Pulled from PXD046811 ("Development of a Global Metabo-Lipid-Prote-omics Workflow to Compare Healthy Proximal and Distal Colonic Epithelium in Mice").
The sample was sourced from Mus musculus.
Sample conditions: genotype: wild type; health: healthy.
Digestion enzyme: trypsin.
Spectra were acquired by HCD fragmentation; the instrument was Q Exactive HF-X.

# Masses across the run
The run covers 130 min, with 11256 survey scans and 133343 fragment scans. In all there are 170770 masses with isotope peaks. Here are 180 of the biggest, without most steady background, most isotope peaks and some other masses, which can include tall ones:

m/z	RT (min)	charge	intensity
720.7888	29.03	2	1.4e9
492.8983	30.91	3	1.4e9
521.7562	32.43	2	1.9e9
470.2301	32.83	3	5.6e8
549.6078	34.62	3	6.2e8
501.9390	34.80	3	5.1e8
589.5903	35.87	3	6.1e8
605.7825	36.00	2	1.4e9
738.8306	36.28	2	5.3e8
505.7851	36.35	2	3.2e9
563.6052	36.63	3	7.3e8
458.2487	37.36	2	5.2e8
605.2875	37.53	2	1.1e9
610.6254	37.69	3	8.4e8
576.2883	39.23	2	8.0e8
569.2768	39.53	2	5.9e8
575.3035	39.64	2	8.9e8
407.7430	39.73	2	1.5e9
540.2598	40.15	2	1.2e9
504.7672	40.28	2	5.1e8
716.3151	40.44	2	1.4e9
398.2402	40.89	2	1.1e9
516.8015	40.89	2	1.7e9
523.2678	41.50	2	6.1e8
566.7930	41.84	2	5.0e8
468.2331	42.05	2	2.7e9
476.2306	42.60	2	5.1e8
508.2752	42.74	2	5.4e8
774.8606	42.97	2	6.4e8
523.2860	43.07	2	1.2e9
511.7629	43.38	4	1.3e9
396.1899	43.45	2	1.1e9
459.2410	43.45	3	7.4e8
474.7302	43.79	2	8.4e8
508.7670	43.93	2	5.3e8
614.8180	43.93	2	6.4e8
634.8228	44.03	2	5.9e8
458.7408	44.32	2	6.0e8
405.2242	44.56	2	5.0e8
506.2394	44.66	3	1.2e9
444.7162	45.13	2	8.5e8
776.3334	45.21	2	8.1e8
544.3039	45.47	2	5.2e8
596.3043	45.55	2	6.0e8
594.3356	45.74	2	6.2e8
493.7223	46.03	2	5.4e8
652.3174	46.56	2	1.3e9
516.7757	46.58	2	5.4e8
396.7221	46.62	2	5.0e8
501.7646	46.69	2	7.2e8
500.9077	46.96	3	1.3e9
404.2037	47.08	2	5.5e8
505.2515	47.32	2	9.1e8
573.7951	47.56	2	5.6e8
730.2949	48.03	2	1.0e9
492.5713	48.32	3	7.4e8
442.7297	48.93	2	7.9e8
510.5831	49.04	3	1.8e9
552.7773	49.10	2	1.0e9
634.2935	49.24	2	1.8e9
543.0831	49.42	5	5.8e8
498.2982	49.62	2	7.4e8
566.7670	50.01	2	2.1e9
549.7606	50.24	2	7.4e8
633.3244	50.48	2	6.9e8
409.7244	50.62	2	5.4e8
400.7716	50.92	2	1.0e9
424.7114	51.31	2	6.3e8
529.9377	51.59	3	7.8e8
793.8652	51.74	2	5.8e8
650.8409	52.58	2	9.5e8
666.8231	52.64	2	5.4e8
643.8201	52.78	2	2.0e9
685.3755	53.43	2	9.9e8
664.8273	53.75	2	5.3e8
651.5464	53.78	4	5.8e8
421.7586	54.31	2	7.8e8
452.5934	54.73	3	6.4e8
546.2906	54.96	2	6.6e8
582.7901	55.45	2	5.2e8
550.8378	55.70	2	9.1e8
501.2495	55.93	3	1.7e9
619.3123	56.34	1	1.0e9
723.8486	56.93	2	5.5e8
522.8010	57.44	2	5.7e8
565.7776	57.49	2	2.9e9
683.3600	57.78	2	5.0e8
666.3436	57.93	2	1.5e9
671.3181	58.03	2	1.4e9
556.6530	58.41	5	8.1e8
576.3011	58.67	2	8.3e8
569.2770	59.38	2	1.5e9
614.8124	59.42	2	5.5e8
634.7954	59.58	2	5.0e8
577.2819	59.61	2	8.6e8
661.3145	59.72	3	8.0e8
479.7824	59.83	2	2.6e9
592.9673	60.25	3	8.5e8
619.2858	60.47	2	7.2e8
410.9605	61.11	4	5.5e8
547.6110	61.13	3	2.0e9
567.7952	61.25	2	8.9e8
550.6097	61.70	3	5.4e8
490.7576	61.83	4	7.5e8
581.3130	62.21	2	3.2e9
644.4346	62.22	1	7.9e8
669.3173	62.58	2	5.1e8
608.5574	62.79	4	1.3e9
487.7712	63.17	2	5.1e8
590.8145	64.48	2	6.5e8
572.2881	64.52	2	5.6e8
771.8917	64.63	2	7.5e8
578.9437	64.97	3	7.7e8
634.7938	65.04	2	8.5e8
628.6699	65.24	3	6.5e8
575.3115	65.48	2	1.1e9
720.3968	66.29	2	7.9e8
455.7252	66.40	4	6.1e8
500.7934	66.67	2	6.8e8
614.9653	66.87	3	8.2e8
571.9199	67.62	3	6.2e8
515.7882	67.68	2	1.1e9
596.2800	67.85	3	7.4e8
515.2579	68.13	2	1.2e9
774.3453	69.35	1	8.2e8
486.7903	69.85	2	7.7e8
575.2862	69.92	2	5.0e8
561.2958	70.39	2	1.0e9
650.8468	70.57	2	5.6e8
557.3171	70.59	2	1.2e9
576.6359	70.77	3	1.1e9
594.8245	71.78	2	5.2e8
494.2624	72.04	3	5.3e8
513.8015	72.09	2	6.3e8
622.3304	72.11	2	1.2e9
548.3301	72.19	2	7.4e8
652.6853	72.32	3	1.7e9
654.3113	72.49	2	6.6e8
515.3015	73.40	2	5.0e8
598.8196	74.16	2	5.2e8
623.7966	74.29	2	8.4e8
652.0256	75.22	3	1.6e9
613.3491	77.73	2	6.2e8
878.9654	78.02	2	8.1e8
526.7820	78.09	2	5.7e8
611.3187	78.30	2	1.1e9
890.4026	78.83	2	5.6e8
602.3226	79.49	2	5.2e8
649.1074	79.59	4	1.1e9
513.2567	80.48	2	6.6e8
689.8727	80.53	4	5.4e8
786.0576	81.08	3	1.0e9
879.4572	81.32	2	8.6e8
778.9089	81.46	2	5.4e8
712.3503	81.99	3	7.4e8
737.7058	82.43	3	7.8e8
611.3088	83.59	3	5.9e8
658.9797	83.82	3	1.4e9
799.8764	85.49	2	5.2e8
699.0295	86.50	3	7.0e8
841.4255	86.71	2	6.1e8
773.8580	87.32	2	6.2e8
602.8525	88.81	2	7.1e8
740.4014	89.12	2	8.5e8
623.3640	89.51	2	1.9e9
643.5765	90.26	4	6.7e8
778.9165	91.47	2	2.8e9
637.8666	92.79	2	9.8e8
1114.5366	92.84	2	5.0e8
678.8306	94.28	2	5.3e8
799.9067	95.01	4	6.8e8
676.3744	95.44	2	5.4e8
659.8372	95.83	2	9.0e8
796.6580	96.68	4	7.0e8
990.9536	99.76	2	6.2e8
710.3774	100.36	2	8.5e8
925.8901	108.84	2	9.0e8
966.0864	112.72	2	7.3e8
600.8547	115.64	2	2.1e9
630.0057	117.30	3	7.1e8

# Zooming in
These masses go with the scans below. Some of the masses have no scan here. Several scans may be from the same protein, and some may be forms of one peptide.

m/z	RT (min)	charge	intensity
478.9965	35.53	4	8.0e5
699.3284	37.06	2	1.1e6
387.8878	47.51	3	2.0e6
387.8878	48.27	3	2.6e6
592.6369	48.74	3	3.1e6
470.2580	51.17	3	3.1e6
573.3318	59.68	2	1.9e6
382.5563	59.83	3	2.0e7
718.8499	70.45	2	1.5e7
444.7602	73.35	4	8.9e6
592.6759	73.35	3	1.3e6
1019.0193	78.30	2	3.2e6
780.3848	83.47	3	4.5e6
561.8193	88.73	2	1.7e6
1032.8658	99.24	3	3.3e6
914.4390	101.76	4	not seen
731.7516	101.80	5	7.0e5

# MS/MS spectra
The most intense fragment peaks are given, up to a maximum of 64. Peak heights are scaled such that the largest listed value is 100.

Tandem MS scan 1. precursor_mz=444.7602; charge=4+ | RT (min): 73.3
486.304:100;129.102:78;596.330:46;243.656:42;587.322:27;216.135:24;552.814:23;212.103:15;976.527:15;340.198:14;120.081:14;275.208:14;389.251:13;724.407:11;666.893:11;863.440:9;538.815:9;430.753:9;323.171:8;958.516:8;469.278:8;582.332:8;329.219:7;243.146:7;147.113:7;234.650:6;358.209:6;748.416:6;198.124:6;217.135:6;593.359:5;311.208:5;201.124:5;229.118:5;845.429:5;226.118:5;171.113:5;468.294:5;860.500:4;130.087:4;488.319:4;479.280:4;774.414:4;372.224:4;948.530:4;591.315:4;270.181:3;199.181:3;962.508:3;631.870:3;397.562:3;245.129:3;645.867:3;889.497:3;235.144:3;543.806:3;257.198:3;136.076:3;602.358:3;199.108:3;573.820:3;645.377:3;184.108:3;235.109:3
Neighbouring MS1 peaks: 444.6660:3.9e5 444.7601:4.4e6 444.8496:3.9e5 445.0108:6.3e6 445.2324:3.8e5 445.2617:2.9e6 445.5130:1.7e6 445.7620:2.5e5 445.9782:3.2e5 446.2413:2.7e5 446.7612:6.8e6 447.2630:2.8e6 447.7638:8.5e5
Proposed peptide: SKLDFLRPFSVPNKK (firm, 99%)
Ions assigned:
m/z 120.081: imm F
m/z 129.102: y1-18
m/z 130.087: y1-17
m/z 147.113: y1
m/z 184.108: PN-28 internal
m/z 198.124: b2-18
m/z 199.108: b2-17
m/z 201.124: LD-28 internal
m/z 212.103: PN internal
m/z 216.135: b2
m/z 217.135: PF-28 internal
m/z 229.118: LD internal
m/z 235.109: FS internal
m/z 235.144: y4-17^2
m/z 243.146: NK internal
m/z 243.656: y4^2
m/z 245.129: PF internal
m/z 257.198: y2-18
m/z 275.208: y2
m/z 311.208: b3-18
m/z 329.219: b3
m/z 340.198: PNK internal
m/z 372.224: y3-17
m/z 389.251: y3
m/z 430.753: b7^2
m/z 468.294: y4-18
m/z 469.278: y4-17
m/z 479.280: b8^2
m/z 486.304: y4
m/z 543.806: b9-18^2
m/z 552.814: b9^2
m/z 587.322: b10-18^2
m/z 591.315: b5
m/z 593.359: y10^2
m/z 596.330: b10^2
m/z 645.867: b11^2
m/z 666.893: y11^2
m/z 724.407: y12^2
m/z 860.500: b7

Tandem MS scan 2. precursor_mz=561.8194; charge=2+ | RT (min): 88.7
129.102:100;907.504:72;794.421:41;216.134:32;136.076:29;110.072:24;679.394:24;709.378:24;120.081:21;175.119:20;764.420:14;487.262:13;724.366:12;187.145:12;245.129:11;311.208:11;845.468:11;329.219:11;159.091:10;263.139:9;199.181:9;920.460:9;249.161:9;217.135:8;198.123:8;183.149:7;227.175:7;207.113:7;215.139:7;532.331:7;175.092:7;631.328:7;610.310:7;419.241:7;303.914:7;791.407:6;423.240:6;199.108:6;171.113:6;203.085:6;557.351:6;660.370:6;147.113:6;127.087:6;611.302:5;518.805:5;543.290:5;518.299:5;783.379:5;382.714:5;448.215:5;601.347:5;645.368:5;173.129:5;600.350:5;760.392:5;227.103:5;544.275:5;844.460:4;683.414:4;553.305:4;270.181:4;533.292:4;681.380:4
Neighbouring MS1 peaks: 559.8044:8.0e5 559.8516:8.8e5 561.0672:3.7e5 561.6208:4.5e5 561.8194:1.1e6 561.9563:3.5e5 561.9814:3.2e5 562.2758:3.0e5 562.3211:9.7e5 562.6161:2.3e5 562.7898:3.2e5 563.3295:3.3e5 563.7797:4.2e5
Proposed peptide: SKLDFLRPF (firm, 99%)
Ions assigned:
m/z 120.081: imm F
m/z 198.123: b2-18
m/z 199.108: b2-17
m/z 216.134: b2
m/z 245.129: y2-18
m/z 263.139: y2
m/z 311.208: b3-18
m/z 329.219: b3
m/z 419.241: y3
m/z 518.299: y8^2
m/z 518.805: y8^2 M+1
m/z 553.305: precursor-17^2
m/z 679.394: y5
m/z 794.421: y6
m/z 907.504: y7

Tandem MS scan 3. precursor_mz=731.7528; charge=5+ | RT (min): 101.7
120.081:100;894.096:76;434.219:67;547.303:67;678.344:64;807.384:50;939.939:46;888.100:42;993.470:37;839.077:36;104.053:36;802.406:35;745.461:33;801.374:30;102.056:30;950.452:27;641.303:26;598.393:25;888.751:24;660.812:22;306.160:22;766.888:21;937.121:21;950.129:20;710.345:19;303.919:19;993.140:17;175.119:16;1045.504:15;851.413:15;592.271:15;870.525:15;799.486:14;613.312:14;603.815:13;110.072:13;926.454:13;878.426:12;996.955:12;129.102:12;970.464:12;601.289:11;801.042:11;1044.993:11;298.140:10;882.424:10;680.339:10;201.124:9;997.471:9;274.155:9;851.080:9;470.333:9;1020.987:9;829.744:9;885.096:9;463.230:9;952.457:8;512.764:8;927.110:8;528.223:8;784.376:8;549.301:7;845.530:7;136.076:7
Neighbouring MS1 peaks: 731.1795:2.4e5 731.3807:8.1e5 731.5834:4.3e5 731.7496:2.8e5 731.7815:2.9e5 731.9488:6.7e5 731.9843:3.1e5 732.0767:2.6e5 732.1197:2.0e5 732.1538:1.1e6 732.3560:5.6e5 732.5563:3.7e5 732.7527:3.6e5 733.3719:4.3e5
Proposed peptide: FGGEHIPNSPFHVLAC[Carbamidomethyl]DPLPHVEEPAEMLQMR (firm, 99%)
Ions assigned:
m/z 102.056: imm E
m/z 104.053: imm M
m/z 110.072: imm H
m/z 120.081: imm F
m/z 175.119: y1
m/z 274.155: y4^2
m/z 298.140: EPA internal
m/z 306.160: y2
m/z 434.219: y3
m/z 463.230: PHVE internal
m/z 528.223: b5
m/z 547.303: y4
m/z 592.271: PHVEE internal
m/z 613.312: a6
m/z 641.303: b6
m/z 660.812: b12^2
m/z 678.344: y5
m/z 710.345: b13^2
m/z 766.888: b14^2
m/z 802.406: b15^2
m/z 807.384: y6
m/z 851.080: b23^3
m/z 851.413: b23^3 M+1
m/z 878.426: y7
m/z 882.424: b16^2
m/z 894.096: b24^3
m/z 926.454: b25^3
m/z 939.939: b17^2
m/z 950.129: b26^3
m/z 993.140: b27^3
m/z 993.470: b27^3 M+1
m/z 1044.993: b19^2

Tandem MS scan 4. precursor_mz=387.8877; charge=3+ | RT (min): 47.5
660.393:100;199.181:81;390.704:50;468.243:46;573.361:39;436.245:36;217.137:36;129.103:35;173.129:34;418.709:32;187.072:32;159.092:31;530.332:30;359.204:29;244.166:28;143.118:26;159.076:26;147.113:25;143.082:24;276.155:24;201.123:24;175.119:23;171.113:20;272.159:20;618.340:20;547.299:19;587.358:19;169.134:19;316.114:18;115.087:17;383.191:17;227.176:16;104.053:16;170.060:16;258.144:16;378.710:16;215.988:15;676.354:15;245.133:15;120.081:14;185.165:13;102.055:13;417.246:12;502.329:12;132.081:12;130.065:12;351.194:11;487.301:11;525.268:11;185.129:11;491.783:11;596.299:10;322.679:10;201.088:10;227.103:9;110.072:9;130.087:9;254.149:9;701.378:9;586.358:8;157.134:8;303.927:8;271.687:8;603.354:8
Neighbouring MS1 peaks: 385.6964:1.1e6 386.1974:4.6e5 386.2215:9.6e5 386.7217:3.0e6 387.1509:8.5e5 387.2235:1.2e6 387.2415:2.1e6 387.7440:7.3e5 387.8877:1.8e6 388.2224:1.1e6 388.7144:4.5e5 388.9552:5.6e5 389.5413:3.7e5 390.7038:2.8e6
Proposed peptide: LIVAM[Oxidation]MKPSR (good, 95%)
Ions assigned:
m/z 104.053: imm M
m/z 175.119: y1
m/z 199.181: a2
m/z 227.176: b2
m/z 351.194: y6-64^2
m/z 359.204: y3
m/z 383.191: y6^2
m/z 418.709: y7^2
m/z 436.245: y8-64^2
m/z 468.243: y8^2
m/z 487.301: y4
m/z 618.340: y5
m/z 701.378: y6-64

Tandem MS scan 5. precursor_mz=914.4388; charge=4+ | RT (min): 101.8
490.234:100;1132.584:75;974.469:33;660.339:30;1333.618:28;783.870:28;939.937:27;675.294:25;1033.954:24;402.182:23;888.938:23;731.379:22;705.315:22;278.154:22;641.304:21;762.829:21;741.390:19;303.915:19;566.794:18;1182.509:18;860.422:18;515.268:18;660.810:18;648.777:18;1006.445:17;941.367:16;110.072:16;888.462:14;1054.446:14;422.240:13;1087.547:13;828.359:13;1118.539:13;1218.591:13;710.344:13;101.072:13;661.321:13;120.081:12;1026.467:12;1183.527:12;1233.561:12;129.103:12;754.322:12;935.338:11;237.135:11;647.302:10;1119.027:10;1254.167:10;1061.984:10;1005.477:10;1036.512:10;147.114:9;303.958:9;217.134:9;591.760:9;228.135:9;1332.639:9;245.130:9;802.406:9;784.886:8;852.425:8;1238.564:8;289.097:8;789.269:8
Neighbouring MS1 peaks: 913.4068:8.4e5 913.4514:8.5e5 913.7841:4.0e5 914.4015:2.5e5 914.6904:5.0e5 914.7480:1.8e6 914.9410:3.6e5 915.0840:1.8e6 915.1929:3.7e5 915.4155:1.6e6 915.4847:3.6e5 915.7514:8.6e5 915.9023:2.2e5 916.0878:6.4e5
Same neutral mass as scan 3, at another charge and at about the same time. The peaks in common include that scan's b6, b12^2, b13^2, b15^2 and b17^2.
Proposed peptide: FGGEHIPNSPFHVLAC[Carbamidomethyl]DPLPHVEEPAEMLQMR (good, 90%)
Ions assigned:
m/z 101.072: imm Q
m/z 110.072: imm H
m/z 120.081: imm F
m/z 641.304: b6
m/z 660.810: b12^2
m/z 661.321: y5-17
m/z 710.344: b13^2
m/z 783.870: y13^2
m/z 802.406: b15^2
m/z 860.422: y7-18
m/z 888.938: y15^2
m/z 939.937: b17^2
m/z 1005.477: y26^3
m/z 1026.467: y17^2
m/z 1061.984: y18^2
m/z 1118.539: y19^2
m/z 1233.561: y10
m/z 1332.639: y11
Looks chimeric with: DGTAHPAMC[Carbamidomethyl]LQNLDMLNEAGLPDMK/3 at m/z 914.75, with y1 147.114, y2 278.154, y4 490.234, y6 660.339, y7 731.379, b10 1054.446, y10 1087.547, b11 1182.509, y11 1218.591, y12 1333.618

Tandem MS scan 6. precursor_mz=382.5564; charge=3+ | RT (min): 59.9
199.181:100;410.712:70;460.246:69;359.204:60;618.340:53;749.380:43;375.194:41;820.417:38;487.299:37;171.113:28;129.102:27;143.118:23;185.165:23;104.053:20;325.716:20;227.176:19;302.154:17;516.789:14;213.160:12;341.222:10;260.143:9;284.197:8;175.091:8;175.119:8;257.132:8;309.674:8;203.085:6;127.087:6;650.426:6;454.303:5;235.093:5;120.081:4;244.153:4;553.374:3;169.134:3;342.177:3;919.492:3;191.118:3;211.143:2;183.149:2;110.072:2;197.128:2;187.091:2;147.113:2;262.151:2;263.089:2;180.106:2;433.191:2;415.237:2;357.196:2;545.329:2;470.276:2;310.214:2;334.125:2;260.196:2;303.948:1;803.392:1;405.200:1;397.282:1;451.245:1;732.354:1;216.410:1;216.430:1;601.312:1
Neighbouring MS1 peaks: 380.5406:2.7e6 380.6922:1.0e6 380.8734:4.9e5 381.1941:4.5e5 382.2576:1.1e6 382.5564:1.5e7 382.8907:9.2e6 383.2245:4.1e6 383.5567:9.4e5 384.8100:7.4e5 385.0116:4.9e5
Against scan 4, the neutral mass is about 15.99 Da lighter. Shared peaks include scan 4's b2, y1, y3, y4 and y5. Moved by the same mass, divided by the ion's charge: that scan's y6^2 to 375.194, y7^2 to 410.712, y8^2 to 460.246.
Proposed peptide: LIVAMMKPSR (firm, 99%)
Ions assigned:
m/z 104.053: imm M
m/z 143.118: VA-28 internal
m/z 171.113: VA internal
m/z 175.091: AM-28 internal
m/z 175.119: y1
m/z 180.106: y3^2
m/z 185.165: IV-28 internal
m/z 199.181: a2
m/z 203.085: AM internal
m/z 213.160: IV internal
m/z 227.176: b2
m/z 235.093: MM-28 internal
m/z 244.153: y4^2
m/z 260.143: MK internal
m/z 262.151: y2
m/z 263.089: MM internal
m/z 284.197: IVA internal
m/z 302.154: VAM internal
m/z 309.674: y5^2
m/z 334.125: AMM internal
m/z 342.177: y3-17
m/z 357.196: MKP internal
m/z 359.204: y3
m/z 375.194: y6^2
m/z 397.282: b4
m/z 410.712: y7^2
m/z 415.237: IVAM internal
m/z 433.191: VAMM internal
m/z 451.245: y8-18^2
m/z 460.246: y8^2
m/z 470.276: y4-17
m/z 487.299: y4
m/z 516.789: y9^2
m/z 601.312: y5-17
m/z 618.340: y5
m/z 732.354: y6-17
m/z 749.380: y6
m/z 803.392: y7-17
m/z 820.417: y7
m/z 919.492: y8

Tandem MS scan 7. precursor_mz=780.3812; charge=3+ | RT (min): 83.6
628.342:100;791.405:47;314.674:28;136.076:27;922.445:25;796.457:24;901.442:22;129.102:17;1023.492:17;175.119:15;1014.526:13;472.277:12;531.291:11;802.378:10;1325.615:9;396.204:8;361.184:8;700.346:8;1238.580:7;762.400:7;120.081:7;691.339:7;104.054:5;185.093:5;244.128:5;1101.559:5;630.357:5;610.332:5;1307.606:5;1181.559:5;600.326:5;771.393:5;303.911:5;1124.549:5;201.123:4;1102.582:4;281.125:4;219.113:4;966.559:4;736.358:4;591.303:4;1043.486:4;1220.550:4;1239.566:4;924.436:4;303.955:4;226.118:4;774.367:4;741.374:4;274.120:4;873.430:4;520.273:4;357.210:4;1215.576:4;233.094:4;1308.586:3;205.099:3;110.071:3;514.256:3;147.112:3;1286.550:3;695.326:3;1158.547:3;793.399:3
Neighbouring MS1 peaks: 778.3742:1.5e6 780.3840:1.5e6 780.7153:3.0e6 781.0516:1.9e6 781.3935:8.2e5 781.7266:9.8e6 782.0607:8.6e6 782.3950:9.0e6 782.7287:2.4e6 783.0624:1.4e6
Proposed peptide: NRGFGQSNSLPTASSVGSGM[Oxidation]GRR (speculative, 25%); else something unlisted (fair, 75%)
Ions assigned:
m/z 104.054: imm M
m/z 120.081: imm F
m/z 136.076: b2^2
m/z 175.119: y1
m/z 514.256: b5-18
m/z 700.346: b14-18^2
m/z 736.358: y7
m/z 774.367: precursor-18^3
m/z 793.399: b16-18^2
m/z 802.378: b16^2
m/z 922.445: y9
m/z 924.436: y19-17^2
m/z 1043.486: b10-18
m/z 1158.547: b11
m/z 1181.559: y12

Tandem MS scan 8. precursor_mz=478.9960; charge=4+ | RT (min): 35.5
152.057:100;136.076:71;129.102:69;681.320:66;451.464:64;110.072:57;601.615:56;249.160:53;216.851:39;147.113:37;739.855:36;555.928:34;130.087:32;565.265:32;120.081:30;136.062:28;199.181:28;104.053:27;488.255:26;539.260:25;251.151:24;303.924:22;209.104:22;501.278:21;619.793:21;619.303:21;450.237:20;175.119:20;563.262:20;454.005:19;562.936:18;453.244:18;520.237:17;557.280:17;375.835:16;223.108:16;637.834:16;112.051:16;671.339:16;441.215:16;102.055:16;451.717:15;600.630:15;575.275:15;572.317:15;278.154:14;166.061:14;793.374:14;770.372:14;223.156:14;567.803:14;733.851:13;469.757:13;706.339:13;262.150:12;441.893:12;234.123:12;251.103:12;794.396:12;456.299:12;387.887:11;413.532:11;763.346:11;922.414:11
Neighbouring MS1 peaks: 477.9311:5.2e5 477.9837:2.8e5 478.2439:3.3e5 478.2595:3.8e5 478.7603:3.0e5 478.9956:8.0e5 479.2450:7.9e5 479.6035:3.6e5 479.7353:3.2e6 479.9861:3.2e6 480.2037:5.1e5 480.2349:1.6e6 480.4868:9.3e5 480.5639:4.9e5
Proposed peptide: ILAHSIEHNQHIEESR (firm, 99%)
Ions assigned:
m/z 102.055: imm E
m/z 110.072: imm H
m/z 175.119: y1
m/z 199.181: a2
m/z 262.150: y2
m/z 441.215: y7-17^2
m/z 520.237: y4
m/z 539.260: y13^3
m/z 562.936: y14^3
m/z 575.275: y9^2
m/z 600.630: y15^3
m/z 739.855: y12^2
m/z 770.372: y6
Looks chimeric with: LHERGDASKEDIDTAMK/4 at m/z 479.74, with y1 147.113, b2 251.151, y2 278.154, y4 450.237, y5 565.265, y7 793.374, y8 922.414

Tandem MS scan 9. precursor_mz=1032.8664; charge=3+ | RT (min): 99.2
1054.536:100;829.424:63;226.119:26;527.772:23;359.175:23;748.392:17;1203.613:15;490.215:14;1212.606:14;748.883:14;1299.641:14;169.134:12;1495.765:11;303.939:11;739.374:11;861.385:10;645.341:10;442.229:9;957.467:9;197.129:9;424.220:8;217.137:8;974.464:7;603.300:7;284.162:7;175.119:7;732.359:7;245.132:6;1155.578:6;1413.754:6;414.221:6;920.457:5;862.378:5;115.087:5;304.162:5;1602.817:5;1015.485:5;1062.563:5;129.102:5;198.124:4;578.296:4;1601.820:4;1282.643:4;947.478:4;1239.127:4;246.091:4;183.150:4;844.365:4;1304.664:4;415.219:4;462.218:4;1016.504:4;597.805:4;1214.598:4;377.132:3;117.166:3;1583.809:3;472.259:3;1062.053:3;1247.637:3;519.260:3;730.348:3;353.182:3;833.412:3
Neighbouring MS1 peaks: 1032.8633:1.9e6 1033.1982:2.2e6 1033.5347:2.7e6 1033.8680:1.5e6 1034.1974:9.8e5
Proposed peptide: IMNMIEEIKTPISTPVSGTPQPSPMIER (firm, 99%)
Ions assigned:
m/z 169.134: PV-28 internal
m/z 175.119: y1
m/z 197.129: PV internal
m/z 198.124: PQ-28 internal
m/z 217.137: a2
m/z 226.119: PQ internal
m/z 245.132: b2
m/z 246.091: MN internal
m/z 284.162: PVS internal
m/z 304.162: y2
m/z 359.175: b3
m/z 377.132: MNM internal
m/z 415.219: y7^2
m/z 424.220: TPQP internal
m/z 442.229: PVSGT internal
m/z 462.218: a4
m/z 490.215: b4
m/z 519.260: y9-17^2
m/z 527.772: y9^2
m/z 578.296: y10^2
m/z 597.805: y11-18^2
m/z 603.300: b5
m/z 645.341: y5
m/z 739.374: y14-18^2
m/z 748.392: y14^2
m/z 829.424: y7
m/z 833.412: y16-18^2
m/z 844.365: b7-17
m/z 861.385: b7
m/z 974.464: b8
m/z 1054.536: y9
m/z 1062.053: y20^2
m/z 1062.563: y20^2 M+1
m/z 1155.578: y10
m/z 1203.613: b10
m/z 1212.606: y11
m/z 1239.127: y23-17^2
m/z 1247.637: y23^2
m/z 1282.643: b11-18
m/z 1299.641: y12
m/z 1413.754: b12
m/z 1495.765: y14
m/z 1583.809: b14-18
m/z 1601.820: b14
m/z 1602.817: b14 M+1

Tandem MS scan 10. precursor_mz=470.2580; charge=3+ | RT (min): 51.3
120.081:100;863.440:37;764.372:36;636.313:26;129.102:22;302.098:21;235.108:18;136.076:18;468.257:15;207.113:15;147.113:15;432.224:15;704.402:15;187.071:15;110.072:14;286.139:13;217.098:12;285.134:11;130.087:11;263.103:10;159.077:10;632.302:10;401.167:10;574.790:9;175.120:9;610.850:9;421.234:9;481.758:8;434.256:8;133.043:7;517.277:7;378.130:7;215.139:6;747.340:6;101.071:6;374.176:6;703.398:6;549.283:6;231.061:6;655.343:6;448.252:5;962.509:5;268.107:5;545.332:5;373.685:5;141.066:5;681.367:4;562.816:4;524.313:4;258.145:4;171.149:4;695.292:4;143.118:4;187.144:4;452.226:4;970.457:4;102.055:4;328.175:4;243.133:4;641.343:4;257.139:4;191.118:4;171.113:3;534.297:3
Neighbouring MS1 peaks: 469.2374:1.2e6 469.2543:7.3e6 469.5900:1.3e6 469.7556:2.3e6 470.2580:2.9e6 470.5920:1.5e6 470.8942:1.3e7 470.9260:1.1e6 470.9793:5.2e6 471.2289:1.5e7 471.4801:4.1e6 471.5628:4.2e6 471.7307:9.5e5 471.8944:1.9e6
Proposed peptide: FHKDIIHELEK (good, 90%)
Ions assigned:
m/z 102.055: imm E
m/z 110.072: imm H
m/z 120.081: imm F
m/z 129.102: y1-18
m/z 130.087: y1-17
m/z 147.113: y1
m/z 257.139: a2
m/z 258.145: y2-18
m/z 285.134: b2
m/z 328.175: y5^2
m/z 421.234: y10^3
m/z 562.816: y9^2
m/z 641.343: b5
m/z 655.343: y5

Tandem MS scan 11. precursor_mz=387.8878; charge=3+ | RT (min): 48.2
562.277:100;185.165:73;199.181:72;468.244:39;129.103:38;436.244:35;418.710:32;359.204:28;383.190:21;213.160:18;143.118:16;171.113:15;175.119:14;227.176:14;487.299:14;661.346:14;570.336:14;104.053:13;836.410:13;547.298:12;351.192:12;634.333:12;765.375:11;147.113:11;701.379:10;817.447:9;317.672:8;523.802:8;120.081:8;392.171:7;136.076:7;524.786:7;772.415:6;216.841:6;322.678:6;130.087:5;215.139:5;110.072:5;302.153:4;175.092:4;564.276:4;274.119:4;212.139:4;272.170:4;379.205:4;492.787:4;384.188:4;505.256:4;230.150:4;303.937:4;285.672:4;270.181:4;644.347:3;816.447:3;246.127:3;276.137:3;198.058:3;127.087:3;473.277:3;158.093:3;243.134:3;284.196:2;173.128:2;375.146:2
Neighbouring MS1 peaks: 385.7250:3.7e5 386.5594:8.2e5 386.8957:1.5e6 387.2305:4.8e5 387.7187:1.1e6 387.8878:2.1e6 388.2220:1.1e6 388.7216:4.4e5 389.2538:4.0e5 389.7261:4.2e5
Same precursor as scan 4. A modification may sit on another residue here, which would move the fragments between the two sites. Shared peaks include that scan's b2, y1, y3, y4, y6^2, y7^2 and y8^2.
Proposed peptide: LIVAMM[Oxidation]KPSR (firm, 99%)
Ions assigned:
m/z 104.053: imm M
m/z 158.093: y1-17
m/z 175.119: y1
m/z 199.181: a2
m/z 227.176: b2
m/z 284.196: IVA internal
m/z 285.672: y5-64^2
m/z 302.153: VAM internal
m/z 317.672: y5^2
m/z 351.192: y6-64^2
m/z 359.204: y3
m/z 383.190: y6^2
m/z 418.710: y7^2
m/z 436.244: y8-64^2
m/z 468.244: y8^2
m/z 487.299: y4
m/z 492.787: y9-64^2
m/z 524.786: y9^2
m/z 570.336: y5-64
m/z 634.333: y5
m/z 701.379: y6-64
m/z 765.375: y6
m/z 772.415: y7-64
m/z 836.410: y7

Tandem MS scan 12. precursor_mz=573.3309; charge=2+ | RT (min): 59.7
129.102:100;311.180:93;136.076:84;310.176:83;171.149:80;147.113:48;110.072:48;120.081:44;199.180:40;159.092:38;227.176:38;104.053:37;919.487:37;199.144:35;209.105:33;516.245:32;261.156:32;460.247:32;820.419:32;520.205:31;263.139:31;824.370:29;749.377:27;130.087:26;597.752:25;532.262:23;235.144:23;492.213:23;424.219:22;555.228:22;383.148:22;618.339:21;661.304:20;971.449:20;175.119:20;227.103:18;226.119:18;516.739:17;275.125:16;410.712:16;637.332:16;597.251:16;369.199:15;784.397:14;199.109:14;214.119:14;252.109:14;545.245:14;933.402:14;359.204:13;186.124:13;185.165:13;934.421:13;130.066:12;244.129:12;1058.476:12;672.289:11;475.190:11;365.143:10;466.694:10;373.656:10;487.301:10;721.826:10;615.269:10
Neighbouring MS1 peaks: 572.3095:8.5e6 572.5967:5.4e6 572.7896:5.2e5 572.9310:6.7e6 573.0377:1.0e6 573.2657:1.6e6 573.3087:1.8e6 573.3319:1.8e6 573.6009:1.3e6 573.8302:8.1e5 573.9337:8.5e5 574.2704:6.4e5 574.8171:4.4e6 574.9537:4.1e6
The same neutral mass as scan 6, in a different charge state and at about the same time. Shared peaks include scan 6's y3, y4, y5, y6, y7, y7^2, y8 and y8^2.
Proposed peptide: LIVAMMKPSR (firm, 99%)
Ions assigned:
m/z 104.053: imm M
m/z 175.119: y1
m/z 199.180: a2
m/z 227.176: b2
m/z 359.204: y3
m/z 410.712: y7^2
m/z 460.247: y8^2
m/z 487.301: y4
m/z 618.339: y5
m/z 749.377: y6
m/z 820.419: y7
m/z 919.487: y8
Looks chimeric with: MNHHPEWFNVYNK/3 at m/z 572.60, with y1 147.113, y2 261.156, b3 383.148, y3 424.219, b4 520.205, y5 637.332, y6 784.397

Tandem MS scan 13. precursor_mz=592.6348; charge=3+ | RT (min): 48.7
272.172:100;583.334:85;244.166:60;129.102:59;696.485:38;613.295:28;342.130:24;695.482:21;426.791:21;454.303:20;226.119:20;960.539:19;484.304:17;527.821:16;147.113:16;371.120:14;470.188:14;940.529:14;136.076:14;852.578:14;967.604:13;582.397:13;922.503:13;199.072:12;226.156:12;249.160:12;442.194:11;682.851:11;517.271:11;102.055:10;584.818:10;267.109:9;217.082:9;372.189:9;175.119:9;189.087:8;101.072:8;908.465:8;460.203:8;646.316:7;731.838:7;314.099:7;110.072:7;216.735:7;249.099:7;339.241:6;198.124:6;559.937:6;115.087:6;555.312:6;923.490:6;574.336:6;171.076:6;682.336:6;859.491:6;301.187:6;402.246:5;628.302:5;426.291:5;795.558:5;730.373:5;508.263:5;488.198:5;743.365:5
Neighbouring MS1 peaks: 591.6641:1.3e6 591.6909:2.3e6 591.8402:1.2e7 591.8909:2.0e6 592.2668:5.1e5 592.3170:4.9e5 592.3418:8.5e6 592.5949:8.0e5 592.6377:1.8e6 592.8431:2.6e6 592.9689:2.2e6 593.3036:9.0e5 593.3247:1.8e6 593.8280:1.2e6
Proposed peptide: EHVDKAIELQPEDPR (good, 90%)
Ions assigned:
m/z 101.072: imm Q
m/z 102.055: a1
m/z 110.072: imm H
m/z 175.119: y1
m/z 249.099: b2-18
m/z 267.109: b2
m/z 272.172: y2
m/z 613.295: y5
Looks chimeric with: ESDGVLKPLPK/2 at m/z 591.84, with y1 147.113, b2 217.082, y2 244.166, y4 454.303, b5 488.198, y5 582.397, y6 695.482

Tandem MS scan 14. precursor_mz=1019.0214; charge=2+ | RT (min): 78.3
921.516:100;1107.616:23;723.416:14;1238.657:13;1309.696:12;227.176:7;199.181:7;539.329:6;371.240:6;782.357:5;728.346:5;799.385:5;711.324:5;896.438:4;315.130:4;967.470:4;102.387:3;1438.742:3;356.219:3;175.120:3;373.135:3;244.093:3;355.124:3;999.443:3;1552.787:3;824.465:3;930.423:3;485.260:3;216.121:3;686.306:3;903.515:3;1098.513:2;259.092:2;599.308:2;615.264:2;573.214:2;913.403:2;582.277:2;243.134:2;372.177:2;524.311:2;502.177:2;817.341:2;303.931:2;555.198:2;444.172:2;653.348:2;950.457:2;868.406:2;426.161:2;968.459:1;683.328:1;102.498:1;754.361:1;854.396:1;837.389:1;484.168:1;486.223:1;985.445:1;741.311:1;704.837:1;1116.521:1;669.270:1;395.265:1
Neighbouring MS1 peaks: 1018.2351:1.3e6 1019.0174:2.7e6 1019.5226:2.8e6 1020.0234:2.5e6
Proposed peptide: LLEENEAMSVPTPSPAPVR (firm, 99%)
Ions assigned:
m/z 175.120: y1
m/z 199.181: a2
m/z 227.176: b2
m/z 243.134: LE internal
m/z 244.093: EN internal
m/z 259.092: EE internal
m/z 315.130: NEA internal
m/z 355.124: EEN-18 internal
m/z 356.219: b3
m/z 371.240: y3
m/z 372.177: LEE internal
m/z 373.135: EEN internal
m/z 444.172: ENEA internal
m/z 485.260: b4
m/z 486.223: LEEN internal
m/z 502.177: EENE internal
m/z 539.329: y5
m/z 582.277: b5-17
m/z 599.308: b5
m/z 711.324: b6-17
m/z 723.416: y7
m/z 728.346: b6
m/z 782.357: b7-17
m/z 799.385: b7
m/z 824.465: y8
m/z 903.515: y9-18
m/z 913.403: b8-17
m/z 921.516: y9
m/z 930.423: b8
m/z 999.443: b9-18
m/z 1098.513: b10-18
m/z 1107.616: y11
m/z 1116.521: b10
m/z 1238.657: y12
m/z 1309.696: y13
m/z 1438.742: y14
m/z 1552.787: y15

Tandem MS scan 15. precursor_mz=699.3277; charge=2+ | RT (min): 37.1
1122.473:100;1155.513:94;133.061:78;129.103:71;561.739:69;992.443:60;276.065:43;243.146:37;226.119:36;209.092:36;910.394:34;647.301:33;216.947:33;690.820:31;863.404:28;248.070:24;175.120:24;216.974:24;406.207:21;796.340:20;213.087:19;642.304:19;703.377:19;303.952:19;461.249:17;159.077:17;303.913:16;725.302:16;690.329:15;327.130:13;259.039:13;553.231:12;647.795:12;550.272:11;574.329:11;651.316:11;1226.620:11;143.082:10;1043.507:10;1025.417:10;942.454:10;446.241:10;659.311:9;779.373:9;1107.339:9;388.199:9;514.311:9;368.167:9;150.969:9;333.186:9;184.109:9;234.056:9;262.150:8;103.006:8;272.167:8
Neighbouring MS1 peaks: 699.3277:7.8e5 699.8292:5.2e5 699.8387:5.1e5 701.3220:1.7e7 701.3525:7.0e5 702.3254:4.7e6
Proposed peptide: NKYEC[Carbamidomethyl]EIQASR (firm, 99%)
Ions assigned:
m/z 175.120: y1
m/z 226.119: b2-17
m/z 243.146: b2
m/z 262.150: y2
m/z 333.186: y3
m/z 388.199: b3-18
m/z 406.207: b3
m/z 461.249: y4
m/z 574.329: y5
m/z 642.304: y10^2
m/z 690.329: precursor-18^2
m/z 690.820: precursor-17^2
m/z 703.377: y6
m/z 863.404: y7
m/z 992.443: y8
m/z 1155.513: y9

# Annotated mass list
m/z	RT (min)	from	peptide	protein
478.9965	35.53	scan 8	ILAHSIEHNQHIEESR	Samd4a
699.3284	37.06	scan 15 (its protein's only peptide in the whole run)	NKYEC[Carbamidomethyl]EIQASR	Brms1l (rests on one peptide)
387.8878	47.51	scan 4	LIVAM[Oxidation]MKPSR	Anxa5
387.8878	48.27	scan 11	LIVAMM[Oxidation]KPSR	Anxa5
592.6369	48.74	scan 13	EHVDKAIELQPEDPR	Rmdn3
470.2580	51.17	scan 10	FHKDIIHELEK	Baiap2l1
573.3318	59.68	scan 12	LIVAMMKPSR	Anxa5
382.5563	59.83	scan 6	LIVAMMKPSR	Anxa5
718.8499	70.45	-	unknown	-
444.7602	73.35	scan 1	SKLDFLRPFSVPNKK	Psmb7
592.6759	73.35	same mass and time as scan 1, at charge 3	SKLDFLRPFSVPNKK	Psmb7
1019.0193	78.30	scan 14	LLEENEAMSVPTPSPAPVR	Baiap2l1
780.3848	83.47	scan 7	NRGFGQSNSLPTASSVGSGM[Oxidation]GRR (only a guess)	Samd4a, if the peptide is right
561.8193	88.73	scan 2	SKLDFLRPF	Psmb7
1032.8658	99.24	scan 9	IMNMIEEIKTPISTPVSGTPQPSPMIER	Baiap2l1
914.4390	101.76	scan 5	FGGEHIPNSPFHVLAC[Carbamidomethyl]DPLPHVEEPAEMLQMR	Flnc
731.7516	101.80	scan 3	FGGEHIPNSPFHVLAC[Carbamidomethyl]DPLPHVEEPAEMLQMR	Flnc

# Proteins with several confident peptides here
- Scans 1 and 2: 2 peptides of Proteasome subunit beta type-7 (Psmb7, P70195). These scans cover residues 224-238 of its 277 residues.
- Scans 9, 10 and 14: 3 peptides of BAR/IMD domain-containing adapter protein 2-like 1 (Baiap2l1, Q9DBJ3). These scans cover residues 96-106, 239-266 and 400-418 of its 514 residues.